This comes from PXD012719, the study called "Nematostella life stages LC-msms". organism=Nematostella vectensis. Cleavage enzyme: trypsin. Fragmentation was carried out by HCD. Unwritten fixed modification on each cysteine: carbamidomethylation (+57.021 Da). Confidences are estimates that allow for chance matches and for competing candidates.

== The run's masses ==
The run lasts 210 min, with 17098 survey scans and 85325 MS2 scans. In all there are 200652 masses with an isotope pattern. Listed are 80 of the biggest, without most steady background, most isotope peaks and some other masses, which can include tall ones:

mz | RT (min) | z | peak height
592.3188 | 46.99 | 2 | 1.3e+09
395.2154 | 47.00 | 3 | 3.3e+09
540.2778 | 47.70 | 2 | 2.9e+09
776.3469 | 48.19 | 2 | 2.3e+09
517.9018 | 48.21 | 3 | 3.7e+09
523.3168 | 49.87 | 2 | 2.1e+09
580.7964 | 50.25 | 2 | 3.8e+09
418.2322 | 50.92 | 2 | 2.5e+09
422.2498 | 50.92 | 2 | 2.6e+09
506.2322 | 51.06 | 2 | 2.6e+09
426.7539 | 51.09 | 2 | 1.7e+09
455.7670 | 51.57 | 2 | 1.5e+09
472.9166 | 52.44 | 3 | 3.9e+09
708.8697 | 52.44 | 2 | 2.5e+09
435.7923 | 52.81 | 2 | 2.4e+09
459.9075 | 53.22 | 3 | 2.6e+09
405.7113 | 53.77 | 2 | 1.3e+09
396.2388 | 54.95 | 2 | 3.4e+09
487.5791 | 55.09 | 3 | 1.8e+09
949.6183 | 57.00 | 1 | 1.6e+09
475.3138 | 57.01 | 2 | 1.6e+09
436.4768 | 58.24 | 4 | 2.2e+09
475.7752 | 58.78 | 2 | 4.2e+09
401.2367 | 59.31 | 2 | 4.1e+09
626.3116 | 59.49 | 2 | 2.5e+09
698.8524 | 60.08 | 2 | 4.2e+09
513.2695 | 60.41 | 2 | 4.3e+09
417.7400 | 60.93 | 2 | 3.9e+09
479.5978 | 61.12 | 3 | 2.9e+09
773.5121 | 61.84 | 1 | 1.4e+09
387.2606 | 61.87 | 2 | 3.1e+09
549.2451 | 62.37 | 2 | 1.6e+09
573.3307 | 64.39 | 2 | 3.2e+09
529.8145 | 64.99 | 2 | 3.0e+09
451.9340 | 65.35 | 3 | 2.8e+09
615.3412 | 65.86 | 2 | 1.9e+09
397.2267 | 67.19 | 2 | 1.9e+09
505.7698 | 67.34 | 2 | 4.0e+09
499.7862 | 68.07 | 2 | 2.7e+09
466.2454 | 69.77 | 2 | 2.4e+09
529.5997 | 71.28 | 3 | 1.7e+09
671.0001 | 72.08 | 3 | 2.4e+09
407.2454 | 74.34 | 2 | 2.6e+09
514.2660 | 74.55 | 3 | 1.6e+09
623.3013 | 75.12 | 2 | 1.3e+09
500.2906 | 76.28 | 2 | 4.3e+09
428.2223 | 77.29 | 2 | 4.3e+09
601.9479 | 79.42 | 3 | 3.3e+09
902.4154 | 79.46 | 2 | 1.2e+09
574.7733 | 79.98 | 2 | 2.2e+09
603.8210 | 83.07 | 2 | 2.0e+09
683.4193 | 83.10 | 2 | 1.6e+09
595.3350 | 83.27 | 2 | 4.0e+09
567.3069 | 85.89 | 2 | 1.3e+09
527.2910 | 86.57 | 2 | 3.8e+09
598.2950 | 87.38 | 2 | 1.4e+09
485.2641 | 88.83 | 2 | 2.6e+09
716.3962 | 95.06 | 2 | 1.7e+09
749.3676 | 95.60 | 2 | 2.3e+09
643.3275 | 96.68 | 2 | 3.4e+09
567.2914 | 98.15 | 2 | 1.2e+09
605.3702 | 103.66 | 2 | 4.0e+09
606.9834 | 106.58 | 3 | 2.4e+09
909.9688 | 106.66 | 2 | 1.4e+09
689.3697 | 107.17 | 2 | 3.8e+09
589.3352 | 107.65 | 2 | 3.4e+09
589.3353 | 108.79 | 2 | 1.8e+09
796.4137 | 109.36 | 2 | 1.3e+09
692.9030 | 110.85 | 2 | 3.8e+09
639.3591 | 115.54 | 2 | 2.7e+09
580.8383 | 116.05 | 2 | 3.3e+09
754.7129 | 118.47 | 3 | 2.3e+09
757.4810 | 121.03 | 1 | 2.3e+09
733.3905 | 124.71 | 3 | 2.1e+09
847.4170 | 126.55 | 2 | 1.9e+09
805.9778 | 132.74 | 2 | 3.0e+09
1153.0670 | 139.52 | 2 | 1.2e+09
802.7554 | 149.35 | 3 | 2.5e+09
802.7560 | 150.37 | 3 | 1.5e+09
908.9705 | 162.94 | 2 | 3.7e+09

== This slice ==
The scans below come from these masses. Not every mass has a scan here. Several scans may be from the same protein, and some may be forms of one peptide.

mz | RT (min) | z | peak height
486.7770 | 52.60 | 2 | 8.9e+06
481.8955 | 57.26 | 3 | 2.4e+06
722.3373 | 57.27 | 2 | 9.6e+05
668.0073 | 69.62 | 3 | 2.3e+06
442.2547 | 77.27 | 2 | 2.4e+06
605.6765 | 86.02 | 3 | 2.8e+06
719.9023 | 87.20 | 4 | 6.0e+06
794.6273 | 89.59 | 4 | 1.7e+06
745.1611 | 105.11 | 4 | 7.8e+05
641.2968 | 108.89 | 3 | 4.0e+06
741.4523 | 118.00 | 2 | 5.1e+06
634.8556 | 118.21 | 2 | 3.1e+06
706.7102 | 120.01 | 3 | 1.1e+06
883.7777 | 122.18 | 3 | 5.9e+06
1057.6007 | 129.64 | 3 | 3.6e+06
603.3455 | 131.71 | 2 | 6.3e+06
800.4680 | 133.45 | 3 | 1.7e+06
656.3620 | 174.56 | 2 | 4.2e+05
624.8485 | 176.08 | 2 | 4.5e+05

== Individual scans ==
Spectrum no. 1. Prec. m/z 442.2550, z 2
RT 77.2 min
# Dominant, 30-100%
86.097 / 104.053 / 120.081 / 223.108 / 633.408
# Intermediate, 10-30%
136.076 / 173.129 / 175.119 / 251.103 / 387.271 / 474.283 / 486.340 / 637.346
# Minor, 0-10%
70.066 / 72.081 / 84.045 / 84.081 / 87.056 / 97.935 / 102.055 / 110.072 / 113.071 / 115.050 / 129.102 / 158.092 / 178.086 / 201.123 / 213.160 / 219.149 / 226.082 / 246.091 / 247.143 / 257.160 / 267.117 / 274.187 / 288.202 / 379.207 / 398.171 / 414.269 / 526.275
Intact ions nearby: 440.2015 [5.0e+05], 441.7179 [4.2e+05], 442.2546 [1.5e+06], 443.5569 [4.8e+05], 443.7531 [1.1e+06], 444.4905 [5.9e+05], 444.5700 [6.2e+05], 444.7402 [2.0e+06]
Proposed sequence: SYFVIVR
ID confidence: 99%
Assigned peaks: 223.108 a2; 86.097 L/I immonium; 633.408 y5; 120.081 F immonium; 136.076 Y immonium; 175.119 y1; 486.340 y4; 387.271 y3; 251.103 b2; 72.081 V immonium; 219.149 int. FV-28; 247.143 int. FV; 257.160 y2-17; 274.187 y2; 213.160 int. VI; 158.092 y1-17; 398.171 b3

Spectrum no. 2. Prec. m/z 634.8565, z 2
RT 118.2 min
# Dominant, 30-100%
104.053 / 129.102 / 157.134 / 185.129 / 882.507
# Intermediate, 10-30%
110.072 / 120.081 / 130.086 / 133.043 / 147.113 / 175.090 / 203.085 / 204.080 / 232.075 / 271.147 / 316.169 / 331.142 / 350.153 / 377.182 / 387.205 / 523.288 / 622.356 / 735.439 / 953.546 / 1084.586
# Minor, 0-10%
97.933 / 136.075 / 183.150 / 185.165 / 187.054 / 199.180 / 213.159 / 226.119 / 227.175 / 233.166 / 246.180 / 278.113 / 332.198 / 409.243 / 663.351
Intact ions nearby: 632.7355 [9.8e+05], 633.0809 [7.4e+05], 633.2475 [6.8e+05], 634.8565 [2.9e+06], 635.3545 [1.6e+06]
Proposed sequence: AIMAFLVNYVK
ID confidence: 99%
Assigned peaks: 157.134 a2; 185.129 b2; 104.053 M immonium; 129.102 y1-18; 882.507 y7; 953.546 y8; 622.356 y5; 120.081 F immonium; 316.169 b3; 1084.586 y9; 735.439 y6; 523.288 y4; 147.113 y1; 203.085 int. MA; 350.153 int. MAF; 175.090 int. MA-28; 130.086 y1-17; 377.182 int. VNY; 387.205 b4; 409.243 y3; 136.075 Y immonium; 246.180 y2; 332.198 int. AFL; 213.159 int. LV; 185.165 int. LV-28; 278.113 int. NY

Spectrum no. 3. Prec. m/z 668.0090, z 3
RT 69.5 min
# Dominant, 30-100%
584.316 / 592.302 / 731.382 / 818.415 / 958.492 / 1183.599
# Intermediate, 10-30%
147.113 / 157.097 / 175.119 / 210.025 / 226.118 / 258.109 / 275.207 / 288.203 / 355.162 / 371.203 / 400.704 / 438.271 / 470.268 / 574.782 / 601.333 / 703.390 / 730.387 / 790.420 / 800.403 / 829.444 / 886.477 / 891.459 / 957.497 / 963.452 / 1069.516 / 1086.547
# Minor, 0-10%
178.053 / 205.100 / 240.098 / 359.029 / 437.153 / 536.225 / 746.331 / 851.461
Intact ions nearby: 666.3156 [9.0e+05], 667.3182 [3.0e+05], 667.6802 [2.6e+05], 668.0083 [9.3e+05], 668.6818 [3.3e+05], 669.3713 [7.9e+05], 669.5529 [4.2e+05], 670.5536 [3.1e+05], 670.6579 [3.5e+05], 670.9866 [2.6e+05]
Proposed sequence: RVDVNFSPQEVEYYKK isolated at M+1
ID confidence: 99%
Assigned peaks: 584.316 b5; 818.415 b7; 592.302 y9^2; 731.382 b6; 1183.599 y9; 958.492 y7; 226.118 int. PQ; 355.162 int. PQE; 703.390 a6; 800.403 b7-18; 470.268 b4; 829.444 y6; 147.113 y1; 790.420 a7; 371.203 b3; 1086.547 y8; 601.333 y4; 400.704 b7-18^2; 258.109 int. QE; 1069.516 y8-17; 438.271 y3; 275.207 y2; 240.098 int. QE-18; 746.331 int. PQEVEY

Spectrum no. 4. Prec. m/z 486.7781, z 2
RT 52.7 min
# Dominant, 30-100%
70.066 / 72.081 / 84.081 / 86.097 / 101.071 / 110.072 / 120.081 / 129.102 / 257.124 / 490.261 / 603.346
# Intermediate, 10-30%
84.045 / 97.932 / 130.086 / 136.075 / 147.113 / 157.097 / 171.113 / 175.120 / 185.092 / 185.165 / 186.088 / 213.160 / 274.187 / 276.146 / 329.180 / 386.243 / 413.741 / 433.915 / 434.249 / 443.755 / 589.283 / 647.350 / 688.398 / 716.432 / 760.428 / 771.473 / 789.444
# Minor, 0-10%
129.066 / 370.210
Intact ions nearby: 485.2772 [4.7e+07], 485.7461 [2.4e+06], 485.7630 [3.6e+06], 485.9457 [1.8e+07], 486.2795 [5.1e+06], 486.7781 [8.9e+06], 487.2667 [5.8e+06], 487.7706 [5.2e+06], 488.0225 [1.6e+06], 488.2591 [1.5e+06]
Proposed sequence: AGQIISEVR
ID confidence: 99%
Assigned peaks: 86.097 L/I immonium; 603.346 y5; 101.071 a2; 257.124 b3; 72.081 V immonium; 490.261 y4; 175.120 y1; 716.432 y6; 274.187 y2; 84.045 E-18 immonium; 413.741 y7-18^2; 129.066 b2; 370.210 b4

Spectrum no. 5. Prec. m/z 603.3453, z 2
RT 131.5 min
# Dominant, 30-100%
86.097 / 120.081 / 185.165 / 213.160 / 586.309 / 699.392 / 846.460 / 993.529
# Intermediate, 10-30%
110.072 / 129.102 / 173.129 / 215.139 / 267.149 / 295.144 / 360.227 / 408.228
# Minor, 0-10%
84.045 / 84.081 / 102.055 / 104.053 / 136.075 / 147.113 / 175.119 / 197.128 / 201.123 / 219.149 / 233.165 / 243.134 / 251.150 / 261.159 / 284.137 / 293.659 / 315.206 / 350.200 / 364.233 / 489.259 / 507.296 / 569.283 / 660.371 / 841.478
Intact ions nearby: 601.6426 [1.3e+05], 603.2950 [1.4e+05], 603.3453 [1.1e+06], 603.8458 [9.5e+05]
Proposed sequence: VIFFLPWAGR
ID confidence: 99%
Assigned peaks: 586.309 y5; 185.165 a2; 86.097 L/I immonium; 120.081 F immonium; 213.160 b2; 993.529 y8; 699.392 y6; 846.460 y7; 295.144 int. FF; 267.149 int. FF-28; 360.227 b3; 408.228 int. IFF; 261.159 int. IF; 293.659 y5^2; 233.165 int. IF-28; 175.119 y1; 350.200 y6^2; 284.137 int. PW; 507.296 b4; 489.259 y4; 569.283 y5-17

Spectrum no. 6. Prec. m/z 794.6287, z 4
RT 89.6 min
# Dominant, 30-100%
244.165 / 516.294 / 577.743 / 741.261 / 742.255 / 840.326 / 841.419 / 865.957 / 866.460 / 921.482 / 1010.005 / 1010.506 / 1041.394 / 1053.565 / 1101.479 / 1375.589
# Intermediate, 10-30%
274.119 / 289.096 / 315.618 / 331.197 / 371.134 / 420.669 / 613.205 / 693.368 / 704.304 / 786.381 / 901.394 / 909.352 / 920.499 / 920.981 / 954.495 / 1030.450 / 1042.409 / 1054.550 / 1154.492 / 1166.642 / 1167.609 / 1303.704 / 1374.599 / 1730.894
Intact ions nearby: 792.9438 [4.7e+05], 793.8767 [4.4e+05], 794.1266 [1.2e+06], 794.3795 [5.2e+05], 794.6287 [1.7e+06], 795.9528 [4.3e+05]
Proposed sequence: HMDDNQVSNICQPSSGVHIVLPSYYSPK isolated at M+3
ID confidence: 90%
Assigned peaks: 866.460 y16^2 13C; 741.261 b6; 865.957 y16^2; 1010.506 y18^2 13C; 841.419 y7; 921.482 y17-17^2; 1041.394 b9; 1101.479 b20-17^2; 244.165 y2; 577.743 b10^2; 840.326 b7; 1053.565 y9; 1010.005 y18^2; 289.096 int. CQ; 371.134 b6^2; 954.495 y8; 331.197 y3; 274.119 int. IC; 613.205 b5; 1166.642 y10; 420.669 b7^2; 920.981 y17-18^2; 1154.492 b10; 1730.894 y16; 1303.704 y11; 909.352 b8-18; 693.368 y12-17^2

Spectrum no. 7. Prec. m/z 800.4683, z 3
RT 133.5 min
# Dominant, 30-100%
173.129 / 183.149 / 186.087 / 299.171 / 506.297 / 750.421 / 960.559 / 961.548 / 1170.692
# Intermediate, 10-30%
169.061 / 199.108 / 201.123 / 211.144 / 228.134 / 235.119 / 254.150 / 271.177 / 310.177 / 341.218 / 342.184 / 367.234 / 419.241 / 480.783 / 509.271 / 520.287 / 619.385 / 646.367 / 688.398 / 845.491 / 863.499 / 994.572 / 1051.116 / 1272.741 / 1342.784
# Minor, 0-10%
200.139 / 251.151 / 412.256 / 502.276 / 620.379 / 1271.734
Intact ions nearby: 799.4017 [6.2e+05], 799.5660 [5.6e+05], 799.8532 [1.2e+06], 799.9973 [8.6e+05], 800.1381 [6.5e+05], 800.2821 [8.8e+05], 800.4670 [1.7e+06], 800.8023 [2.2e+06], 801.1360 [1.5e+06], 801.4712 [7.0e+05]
Proposed sequence: ANLLNIAPHLATPLPIMLPVYK
ID confidence: 99%
Assigned peaks: 186.087 b2; 506.297 y4; 299.171 b3; 960.559 y8; 1170.692 y10; 183.149 int. PL-28; 750.421 y6; 480.783 y8^2; 235.119 int. PH; 228.134 int. NL; 211.144 int. PL; 310.177 y2; 169.061 b2-17; 845.491 y15^2; 1342.784 y12; 994.572 y18^2; 341.218 int. NLL; 419.241 int. IAPH; 619.385 y5; 863.499 y7; 199.108 int. TP; 1051.116 y19^2; 1272.741 y11 13C; 509.271 b5-17; 271.177 a3; 520.287 int. PHLAT; 342.184 int. PIM; 412.256 b4; 1271.734 y11; 251.151 int. HL; 200.139 int. NL-28

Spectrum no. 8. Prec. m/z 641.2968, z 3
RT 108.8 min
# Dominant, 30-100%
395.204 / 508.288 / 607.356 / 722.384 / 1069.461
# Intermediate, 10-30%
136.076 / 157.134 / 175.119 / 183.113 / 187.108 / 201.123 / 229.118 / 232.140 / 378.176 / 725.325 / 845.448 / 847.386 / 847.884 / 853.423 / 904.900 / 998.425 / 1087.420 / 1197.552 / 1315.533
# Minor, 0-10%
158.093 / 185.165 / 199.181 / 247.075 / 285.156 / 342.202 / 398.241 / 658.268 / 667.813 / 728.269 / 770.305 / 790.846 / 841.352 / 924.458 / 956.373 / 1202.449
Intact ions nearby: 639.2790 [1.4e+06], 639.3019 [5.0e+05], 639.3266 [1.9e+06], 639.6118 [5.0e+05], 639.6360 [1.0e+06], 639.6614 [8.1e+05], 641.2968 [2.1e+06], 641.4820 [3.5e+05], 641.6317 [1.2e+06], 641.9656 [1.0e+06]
Proposed sequence: LDLMDHGTDAMDVLYGR
ID confidence: 99%
Assigned peaks: 508.288 y4; 395.204 y3; 722.384 y6; 607.356 y5; 1069.461 b10; 229.118 b2; 1315.533 b12; 201.123 a2; 175.119 y1; 847.884 y15^2 13C; 232.140 y2; 1197.552 y11; 998.425 b9; 136.076 Y immonium; 853.423 y7; 904.900 y16^2; 847.386 y15^2; 725.325 b6; 378.176 y3-17; 667.813 y12^2; 247.075 int. MD; 924.458 y8; 658.268 b12^2; 342.202 b3; 790.846 y14^2; 158.093 y1-17

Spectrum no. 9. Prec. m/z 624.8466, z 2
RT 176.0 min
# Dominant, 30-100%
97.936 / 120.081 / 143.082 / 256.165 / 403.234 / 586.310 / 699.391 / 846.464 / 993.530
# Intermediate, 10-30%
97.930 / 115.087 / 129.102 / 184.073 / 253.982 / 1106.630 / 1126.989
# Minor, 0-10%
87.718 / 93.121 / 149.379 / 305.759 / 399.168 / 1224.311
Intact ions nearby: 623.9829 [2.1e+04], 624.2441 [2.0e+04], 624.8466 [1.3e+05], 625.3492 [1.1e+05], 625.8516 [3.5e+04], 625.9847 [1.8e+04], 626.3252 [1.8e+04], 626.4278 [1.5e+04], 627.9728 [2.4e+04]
Relative to scan 5, this peptide measures about 43.00 Da heavier. Shared peaks include that scan's y5, y6, y7 and y8. Moved by the same mass: scan 5's b2 to 256.165, b3 to 403.234.
Proposed sequence: [Carbamyl]-VIFFLPWAGR
ID confidence: 90%
Assigned peaks: 586.310 y5; 256.165 b2; 403.234 b3; 143.082 b1; 120.081 F immonium; 699.391 y6; 846.464 y7; 993.530 y8; 115.087 a1

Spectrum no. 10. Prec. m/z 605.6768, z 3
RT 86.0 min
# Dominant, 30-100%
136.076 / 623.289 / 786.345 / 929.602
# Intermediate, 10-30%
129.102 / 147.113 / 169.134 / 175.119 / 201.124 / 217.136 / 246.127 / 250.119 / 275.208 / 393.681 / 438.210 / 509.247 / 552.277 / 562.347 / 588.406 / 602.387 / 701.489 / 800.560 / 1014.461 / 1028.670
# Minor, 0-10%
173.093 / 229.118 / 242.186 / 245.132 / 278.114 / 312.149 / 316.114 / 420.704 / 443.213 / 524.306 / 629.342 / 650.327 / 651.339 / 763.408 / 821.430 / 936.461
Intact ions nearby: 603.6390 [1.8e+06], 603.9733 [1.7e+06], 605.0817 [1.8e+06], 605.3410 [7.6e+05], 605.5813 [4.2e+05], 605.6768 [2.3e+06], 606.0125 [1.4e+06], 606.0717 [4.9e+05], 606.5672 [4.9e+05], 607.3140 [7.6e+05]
Proposed sequence: HGATAANYVEVISLLKK isolated at M+1
ID confidence: 99%
Assigned peaks: 136.076 Y immonium; 623.289 b7; 929.602 y8; 786.345 b8; 129.102 y1-18; 701.489 y6; 588.406 y5; 509.247 b6; 250.119 int. NY-28; 800.560 y7; 438.210 b5; 393.681 b8^2; 147.113 y1; 1028.670 y9; 201.124 int. IS; 1014.461 b10; 275.208 y2; 229.118 int. VE; 242.186 int. LK; 173.093 int. AT; 278.114 int. NY; 443.213 b9^2; 312.149 b7^2

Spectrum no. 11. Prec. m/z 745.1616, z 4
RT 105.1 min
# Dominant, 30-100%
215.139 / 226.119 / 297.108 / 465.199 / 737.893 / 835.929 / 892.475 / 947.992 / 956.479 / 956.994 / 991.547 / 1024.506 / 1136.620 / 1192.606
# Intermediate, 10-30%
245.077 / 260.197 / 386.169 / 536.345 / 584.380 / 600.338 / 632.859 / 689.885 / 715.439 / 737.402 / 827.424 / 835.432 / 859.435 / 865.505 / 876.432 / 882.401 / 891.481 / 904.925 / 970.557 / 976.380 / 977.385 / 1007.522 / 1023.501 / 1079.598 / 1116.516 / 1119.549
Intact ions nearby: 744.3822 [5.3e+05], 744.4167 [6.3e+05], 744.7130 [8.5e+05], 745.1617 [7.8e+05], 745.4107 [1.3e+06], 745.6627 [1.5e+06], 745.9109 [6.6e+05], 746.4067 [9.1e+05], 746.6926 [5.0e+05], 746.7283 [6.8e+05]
Proposed sequence: KLLTQVGETLNDEQLHELINEVSVKK
ID confidence: 60%
Assigned peaks: 947.992 y16^2; 970.557 b9; 584.380 b5

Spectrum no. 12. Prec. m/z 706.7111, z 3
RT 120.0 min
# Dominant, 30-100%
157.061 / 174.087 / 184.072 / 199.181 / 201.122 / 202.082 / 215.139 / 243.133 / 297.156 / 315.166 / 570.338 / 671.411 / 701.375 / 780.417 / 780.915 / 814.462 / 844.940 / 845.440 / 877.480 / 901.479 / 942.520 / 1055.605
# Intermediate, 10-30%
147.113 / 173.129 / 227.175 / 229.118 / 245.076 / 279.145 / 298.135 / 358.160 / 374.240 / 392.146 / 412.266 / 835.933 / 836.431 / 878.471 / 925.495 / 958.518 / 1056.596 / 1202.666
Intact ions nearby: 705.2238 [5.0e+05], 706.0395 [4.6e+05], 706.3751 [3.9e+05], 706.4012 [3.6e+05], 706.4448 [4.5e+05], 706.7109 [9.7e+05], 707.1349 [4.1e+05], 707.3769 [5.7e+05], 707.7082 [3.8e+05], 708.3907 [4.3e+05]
Proposed sequence: NSIIELDEFLQLMSAHKK isolated at M+2
ID confidence: 99%
Assigned peaks: 315.166 b3; 202.082 b2; 901.479 y15^2; 174.087 a2; 297.156 b3-18; 845.440 y14^2 13C; 814.462 y7; 701.375 y6; 243.133 int. IE; 1055.605 y9; 184.072 b2-18; 844.940 y14^2; 780.915 y13^2 13C; 942.520 y8; 570.338 y5; 780.417 y13^2; 215.139 int. IE-28; 199.181 int. II-28; 201.122 int. SI; 245.076 int. DE; 1202.666 y10; 412.266 y3; 298.135 b3-17; 836.431 y14-17^2; 227.175 int. II; 147.113 y1; 925.495 y8-17; 392.146 int. DEF; 835.933 y14-18^2; 229.118 int. LD; 173.129 int. SI-28; 358.160 int. ELD

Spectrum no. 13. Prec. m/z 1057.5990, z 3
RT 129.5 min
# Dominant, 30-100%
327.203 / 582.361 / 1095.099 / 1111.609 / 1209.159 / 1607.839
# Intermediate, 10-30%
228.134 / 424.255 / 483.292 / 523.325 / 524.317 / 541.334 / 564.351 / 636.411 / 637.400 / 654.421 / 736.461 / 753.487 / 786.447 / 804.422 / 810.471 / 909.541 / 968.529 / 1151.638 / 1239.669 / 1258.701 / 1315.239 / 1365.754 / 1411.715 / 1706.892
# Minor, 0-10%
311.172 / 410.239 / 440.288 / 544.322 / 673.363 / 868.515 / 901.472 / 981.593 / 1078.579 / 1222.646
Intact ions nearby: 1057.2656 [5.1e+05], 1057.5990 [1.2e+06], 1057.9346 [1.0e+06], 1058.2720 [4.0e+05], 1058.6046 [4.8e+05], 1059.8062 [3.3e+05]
Proposed sequence: VLNLTLVDLPGVTKVPVGDQPLDIEQQIR isolated at M+1
ID confidence: 99%
Assigned peaks: 1607.839 y14; 1095.099 y20^2; 327.203 b3; 1111.609 y9; 1209.159 y22^2; 582.361 int. PGVTKV; 786.447 y6; 1258.701 y23^2; 1315.239 y24^2; 1239.669 y10; 523.325 b5-18; 1151.638 y21^2; 483.292 int. PGVTK; 637.400 b6-17; 804.422 y14^2; 636.411 b6-18; 541.334 b5; 1365.754 y25^2; 1706.892 y15; 1411.715 y12; 654.421 b6; 228.134 int. LN; 968.529 y17^2; 736.461 b7-17; 753.487 b7; 544.322 y4; 981.593 b9; 1222.646 y10-17; 901.472 y7; 440.288 b4; 868.515 b8; 673.363 y5

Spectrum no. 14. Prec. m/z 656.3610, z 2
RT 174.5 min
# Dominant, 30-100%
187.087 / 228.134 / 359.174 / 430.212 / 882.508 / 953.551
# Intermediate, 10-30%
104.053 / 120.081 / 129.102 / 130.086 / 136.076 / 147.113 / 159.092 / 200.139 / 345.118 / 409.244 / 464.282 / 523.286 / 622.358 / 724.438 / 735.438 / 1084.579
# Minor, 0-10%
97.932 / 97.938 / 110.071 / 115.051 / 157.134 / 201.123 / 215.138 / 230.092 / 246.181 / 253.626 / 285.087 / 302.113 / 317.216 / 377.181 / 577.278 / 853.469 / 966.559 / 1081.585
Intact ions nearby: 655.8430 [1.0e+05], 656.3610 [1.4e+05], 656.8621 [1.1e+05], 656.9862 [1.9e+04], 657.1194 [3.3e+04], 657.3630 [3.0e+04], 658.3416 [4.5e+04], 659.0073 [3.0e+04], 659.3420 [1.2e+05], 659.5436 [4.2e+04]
Against scan 2, this peptide measures about 43.01 Da heavier. The peaks in common include scan 2's y2, y3, y4, y5, y6, y7, y8 and y9. Moved by the same mass: that scan's b2 to 228.134, b3 to 359.174, b4 to 430.212.
Proposed sequence: [Carbamyl]-AIMAFLVNYVK
ID confidence: 90%
Assigned peaks: 228.134 b2; 359.174 b3; 430.212 b4; 882.508 y7; 953.551 y8; 120.081 F immonium; 147.113 y1; 523.286 y4; 622.358 y5; 200.139 a2; 1084.579 y9; 129.102 y1-18; 136.076 Y immonium; 130.086 y1-17; 735.438 y6; 409.244 y3; 104.053 M immonium; 377.181 int. VNY; 577.278 b5; 115.051 b1; 246.181 y2

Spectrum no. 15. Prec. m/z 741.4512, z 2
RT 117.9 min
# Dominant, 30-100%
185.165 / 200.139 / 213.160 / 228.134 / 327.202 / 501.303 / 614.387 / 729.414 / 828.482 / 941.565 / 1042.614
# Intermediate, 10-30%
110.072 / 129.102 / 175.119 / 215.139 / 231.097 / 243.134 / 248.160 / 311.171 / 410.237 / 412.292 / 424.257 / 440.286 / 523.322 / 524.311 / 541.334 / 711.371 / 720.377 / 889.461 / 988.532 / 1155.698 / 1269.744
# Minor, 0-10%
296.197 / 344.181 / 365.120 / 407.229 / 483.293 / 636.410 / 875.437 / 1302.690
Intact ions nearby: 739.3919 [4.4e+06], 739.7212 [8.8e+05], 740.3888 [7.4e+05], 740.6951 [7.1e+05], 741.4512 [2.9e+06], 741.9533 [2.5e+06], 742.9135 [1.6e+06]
Proposed sequence: VLNLTLVDLPGVTK
ID confidence: 99%
Assigned peaks: 501.303 y5; 327.202 b3; 1042.614 y10; 185.165 a2; 828.482 y8; 941.565 y9; 213.160 b2; 228.134 int. LN; 729.414 y7; 614.387 y6; 200.139 int. LN-28; 248.160 y2; 1269.744 y12; 129.102 y1-18; 215.139 int. LT; 523.322 b5-18; 1155.698 y11; 541.334 b5; 440.286 b4; 412.292 a4; 524.311 b5-17; 483.293 y5-18; 636.410 b6-18

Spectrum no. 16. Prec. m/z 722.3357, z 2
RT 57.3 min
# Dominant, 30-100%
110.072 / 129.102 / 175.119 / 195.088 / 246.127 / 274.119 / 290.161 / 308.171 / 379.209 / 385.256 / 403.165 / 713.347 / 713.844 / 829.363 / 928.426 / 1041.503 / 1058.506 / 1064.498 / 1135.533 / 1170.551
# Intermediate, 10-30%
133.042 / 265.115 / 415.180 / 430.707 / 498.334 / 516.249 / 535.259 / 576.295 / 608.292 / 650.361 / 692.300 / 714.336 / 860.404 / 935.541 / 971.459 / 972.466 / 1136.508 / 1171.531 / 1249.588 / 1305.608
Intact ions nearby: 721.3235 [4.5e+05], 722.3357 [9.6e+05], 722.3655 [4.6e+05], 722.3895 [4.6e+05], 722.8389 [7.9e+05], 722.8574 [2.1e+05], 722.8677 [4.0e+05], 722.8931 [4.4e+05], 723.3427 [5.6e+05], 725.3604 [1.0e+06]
Proposed sequence: CIELVHEEMQR
ID confidence: 90%
Assigned peaks: 246.127 a2; 829.363 y6; 110.072 H immonium; 403.165 b3; 928.426 y7; 713.844 p-18^2 13C; 713.347 p-18^2; 175.119 y1; 274.119 b2; 1170.551 y9; 1041.503 y8; 692.300 y5; 516.249 b4; 415.180 y6^2; 133.042 a1

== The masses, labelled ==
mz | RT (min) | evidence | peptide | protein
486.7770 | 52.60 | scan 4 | AGQIISEVR | dynamin GTPase (A7SN34)
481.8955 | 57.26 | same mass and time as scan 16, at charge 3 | CIELVHEEMQR | dynamin GTPase (A7SN34)
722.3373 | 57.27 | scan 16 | CIELVHEEMQR | dynamin GTPase (A7SN34)
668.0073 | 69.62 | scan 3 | RVDVNFSPQEVEYYKK isolated at M+1 | Glycerol-3-phosphate dehydrogenase (A7SPN7)
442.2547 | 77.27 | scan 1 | SYFVIVR | dynamin GTPase (A7SN34)
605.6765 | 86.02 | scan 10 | HGATAANYVEVISLLKK isolated at M+1 | Glycerol-3-phosphate dehydrogenase (A7SPN7)
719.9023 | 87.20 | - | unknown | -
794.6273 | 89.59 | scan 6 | HMDDNQVSNICQPSSGVHIVLPSYYSPK isolated at M+3 | Glycerol-3-phosphate dehydrogenase (A7SPN7)
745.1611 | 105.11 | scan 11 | KLLTQVGETLNDEQLHELINEVSVKK (uncertain) | Glycerol-3-phosphate dehydrogenase (A7SPN7), if the peptide is right
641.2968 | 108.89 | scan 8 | LDLMDHGTDAMDVLYGR | dynamin GTPase (A7SN34)
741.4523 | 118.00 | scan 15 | VLNLTLVDLPGVTK | dynamin GTPase (A7SN34)
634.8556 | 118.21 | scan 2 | AIMAFLVNYVK | dynamin GTPase (A7SN34)
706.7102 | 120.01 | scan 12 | NSIIELDEFLQLMSAHKK isolated at M+2 | Glycerol-3-phosphate dehydrogenase (A7SPN7)
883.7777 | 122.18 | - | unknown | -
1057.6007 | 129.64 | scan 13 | VLNLTLVDLPGVTKVPVGDQPLDIEQQIR isolated at M+1 | dynamin GTPase (A7SN34)
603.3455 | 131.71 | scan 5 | VIFFLPWAGR | Glycerol-3-phosphate dehydrogenase (A7SPN7)
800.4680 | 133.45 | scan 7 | ANLLNIAPHLATPLPIMLPVYK | Glycerol-3-phosphate dehydrogenase (A7SPN7)
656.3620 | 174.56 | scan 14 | [Carbamyl]-AIMAFLVNYVK | dynamin GTPase (A7SN34)
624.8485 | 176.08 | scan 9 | [Carbamyl]-VIFFLPWAGR | Glycerol-3-phosphate dehydrogenase (A7SPN7)

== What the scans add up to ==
- Scans 1, 2, 4, 8, 13, 14, 15 and 16: 7 peptides of dynamin GTPase (NEMVEDRAFT_v1g191557, A7SN34). These scans cover residues 148-176, 226-242, 440-450, 635-641, 651-661 and 705-713 of its 718 residues.
- Scans 3, 5, 6, 7, 9, 10 and 12: 6 peptides of Glycerol-3-phosphate dehydrogenase (NEMVEDRAFT_v1g246617, A7SPN7). These scans cover residues 99-120, 193-209, 256-283, 297-306, 570-585 and 631-648 of its 680 residues. Scan 11 may belong here too.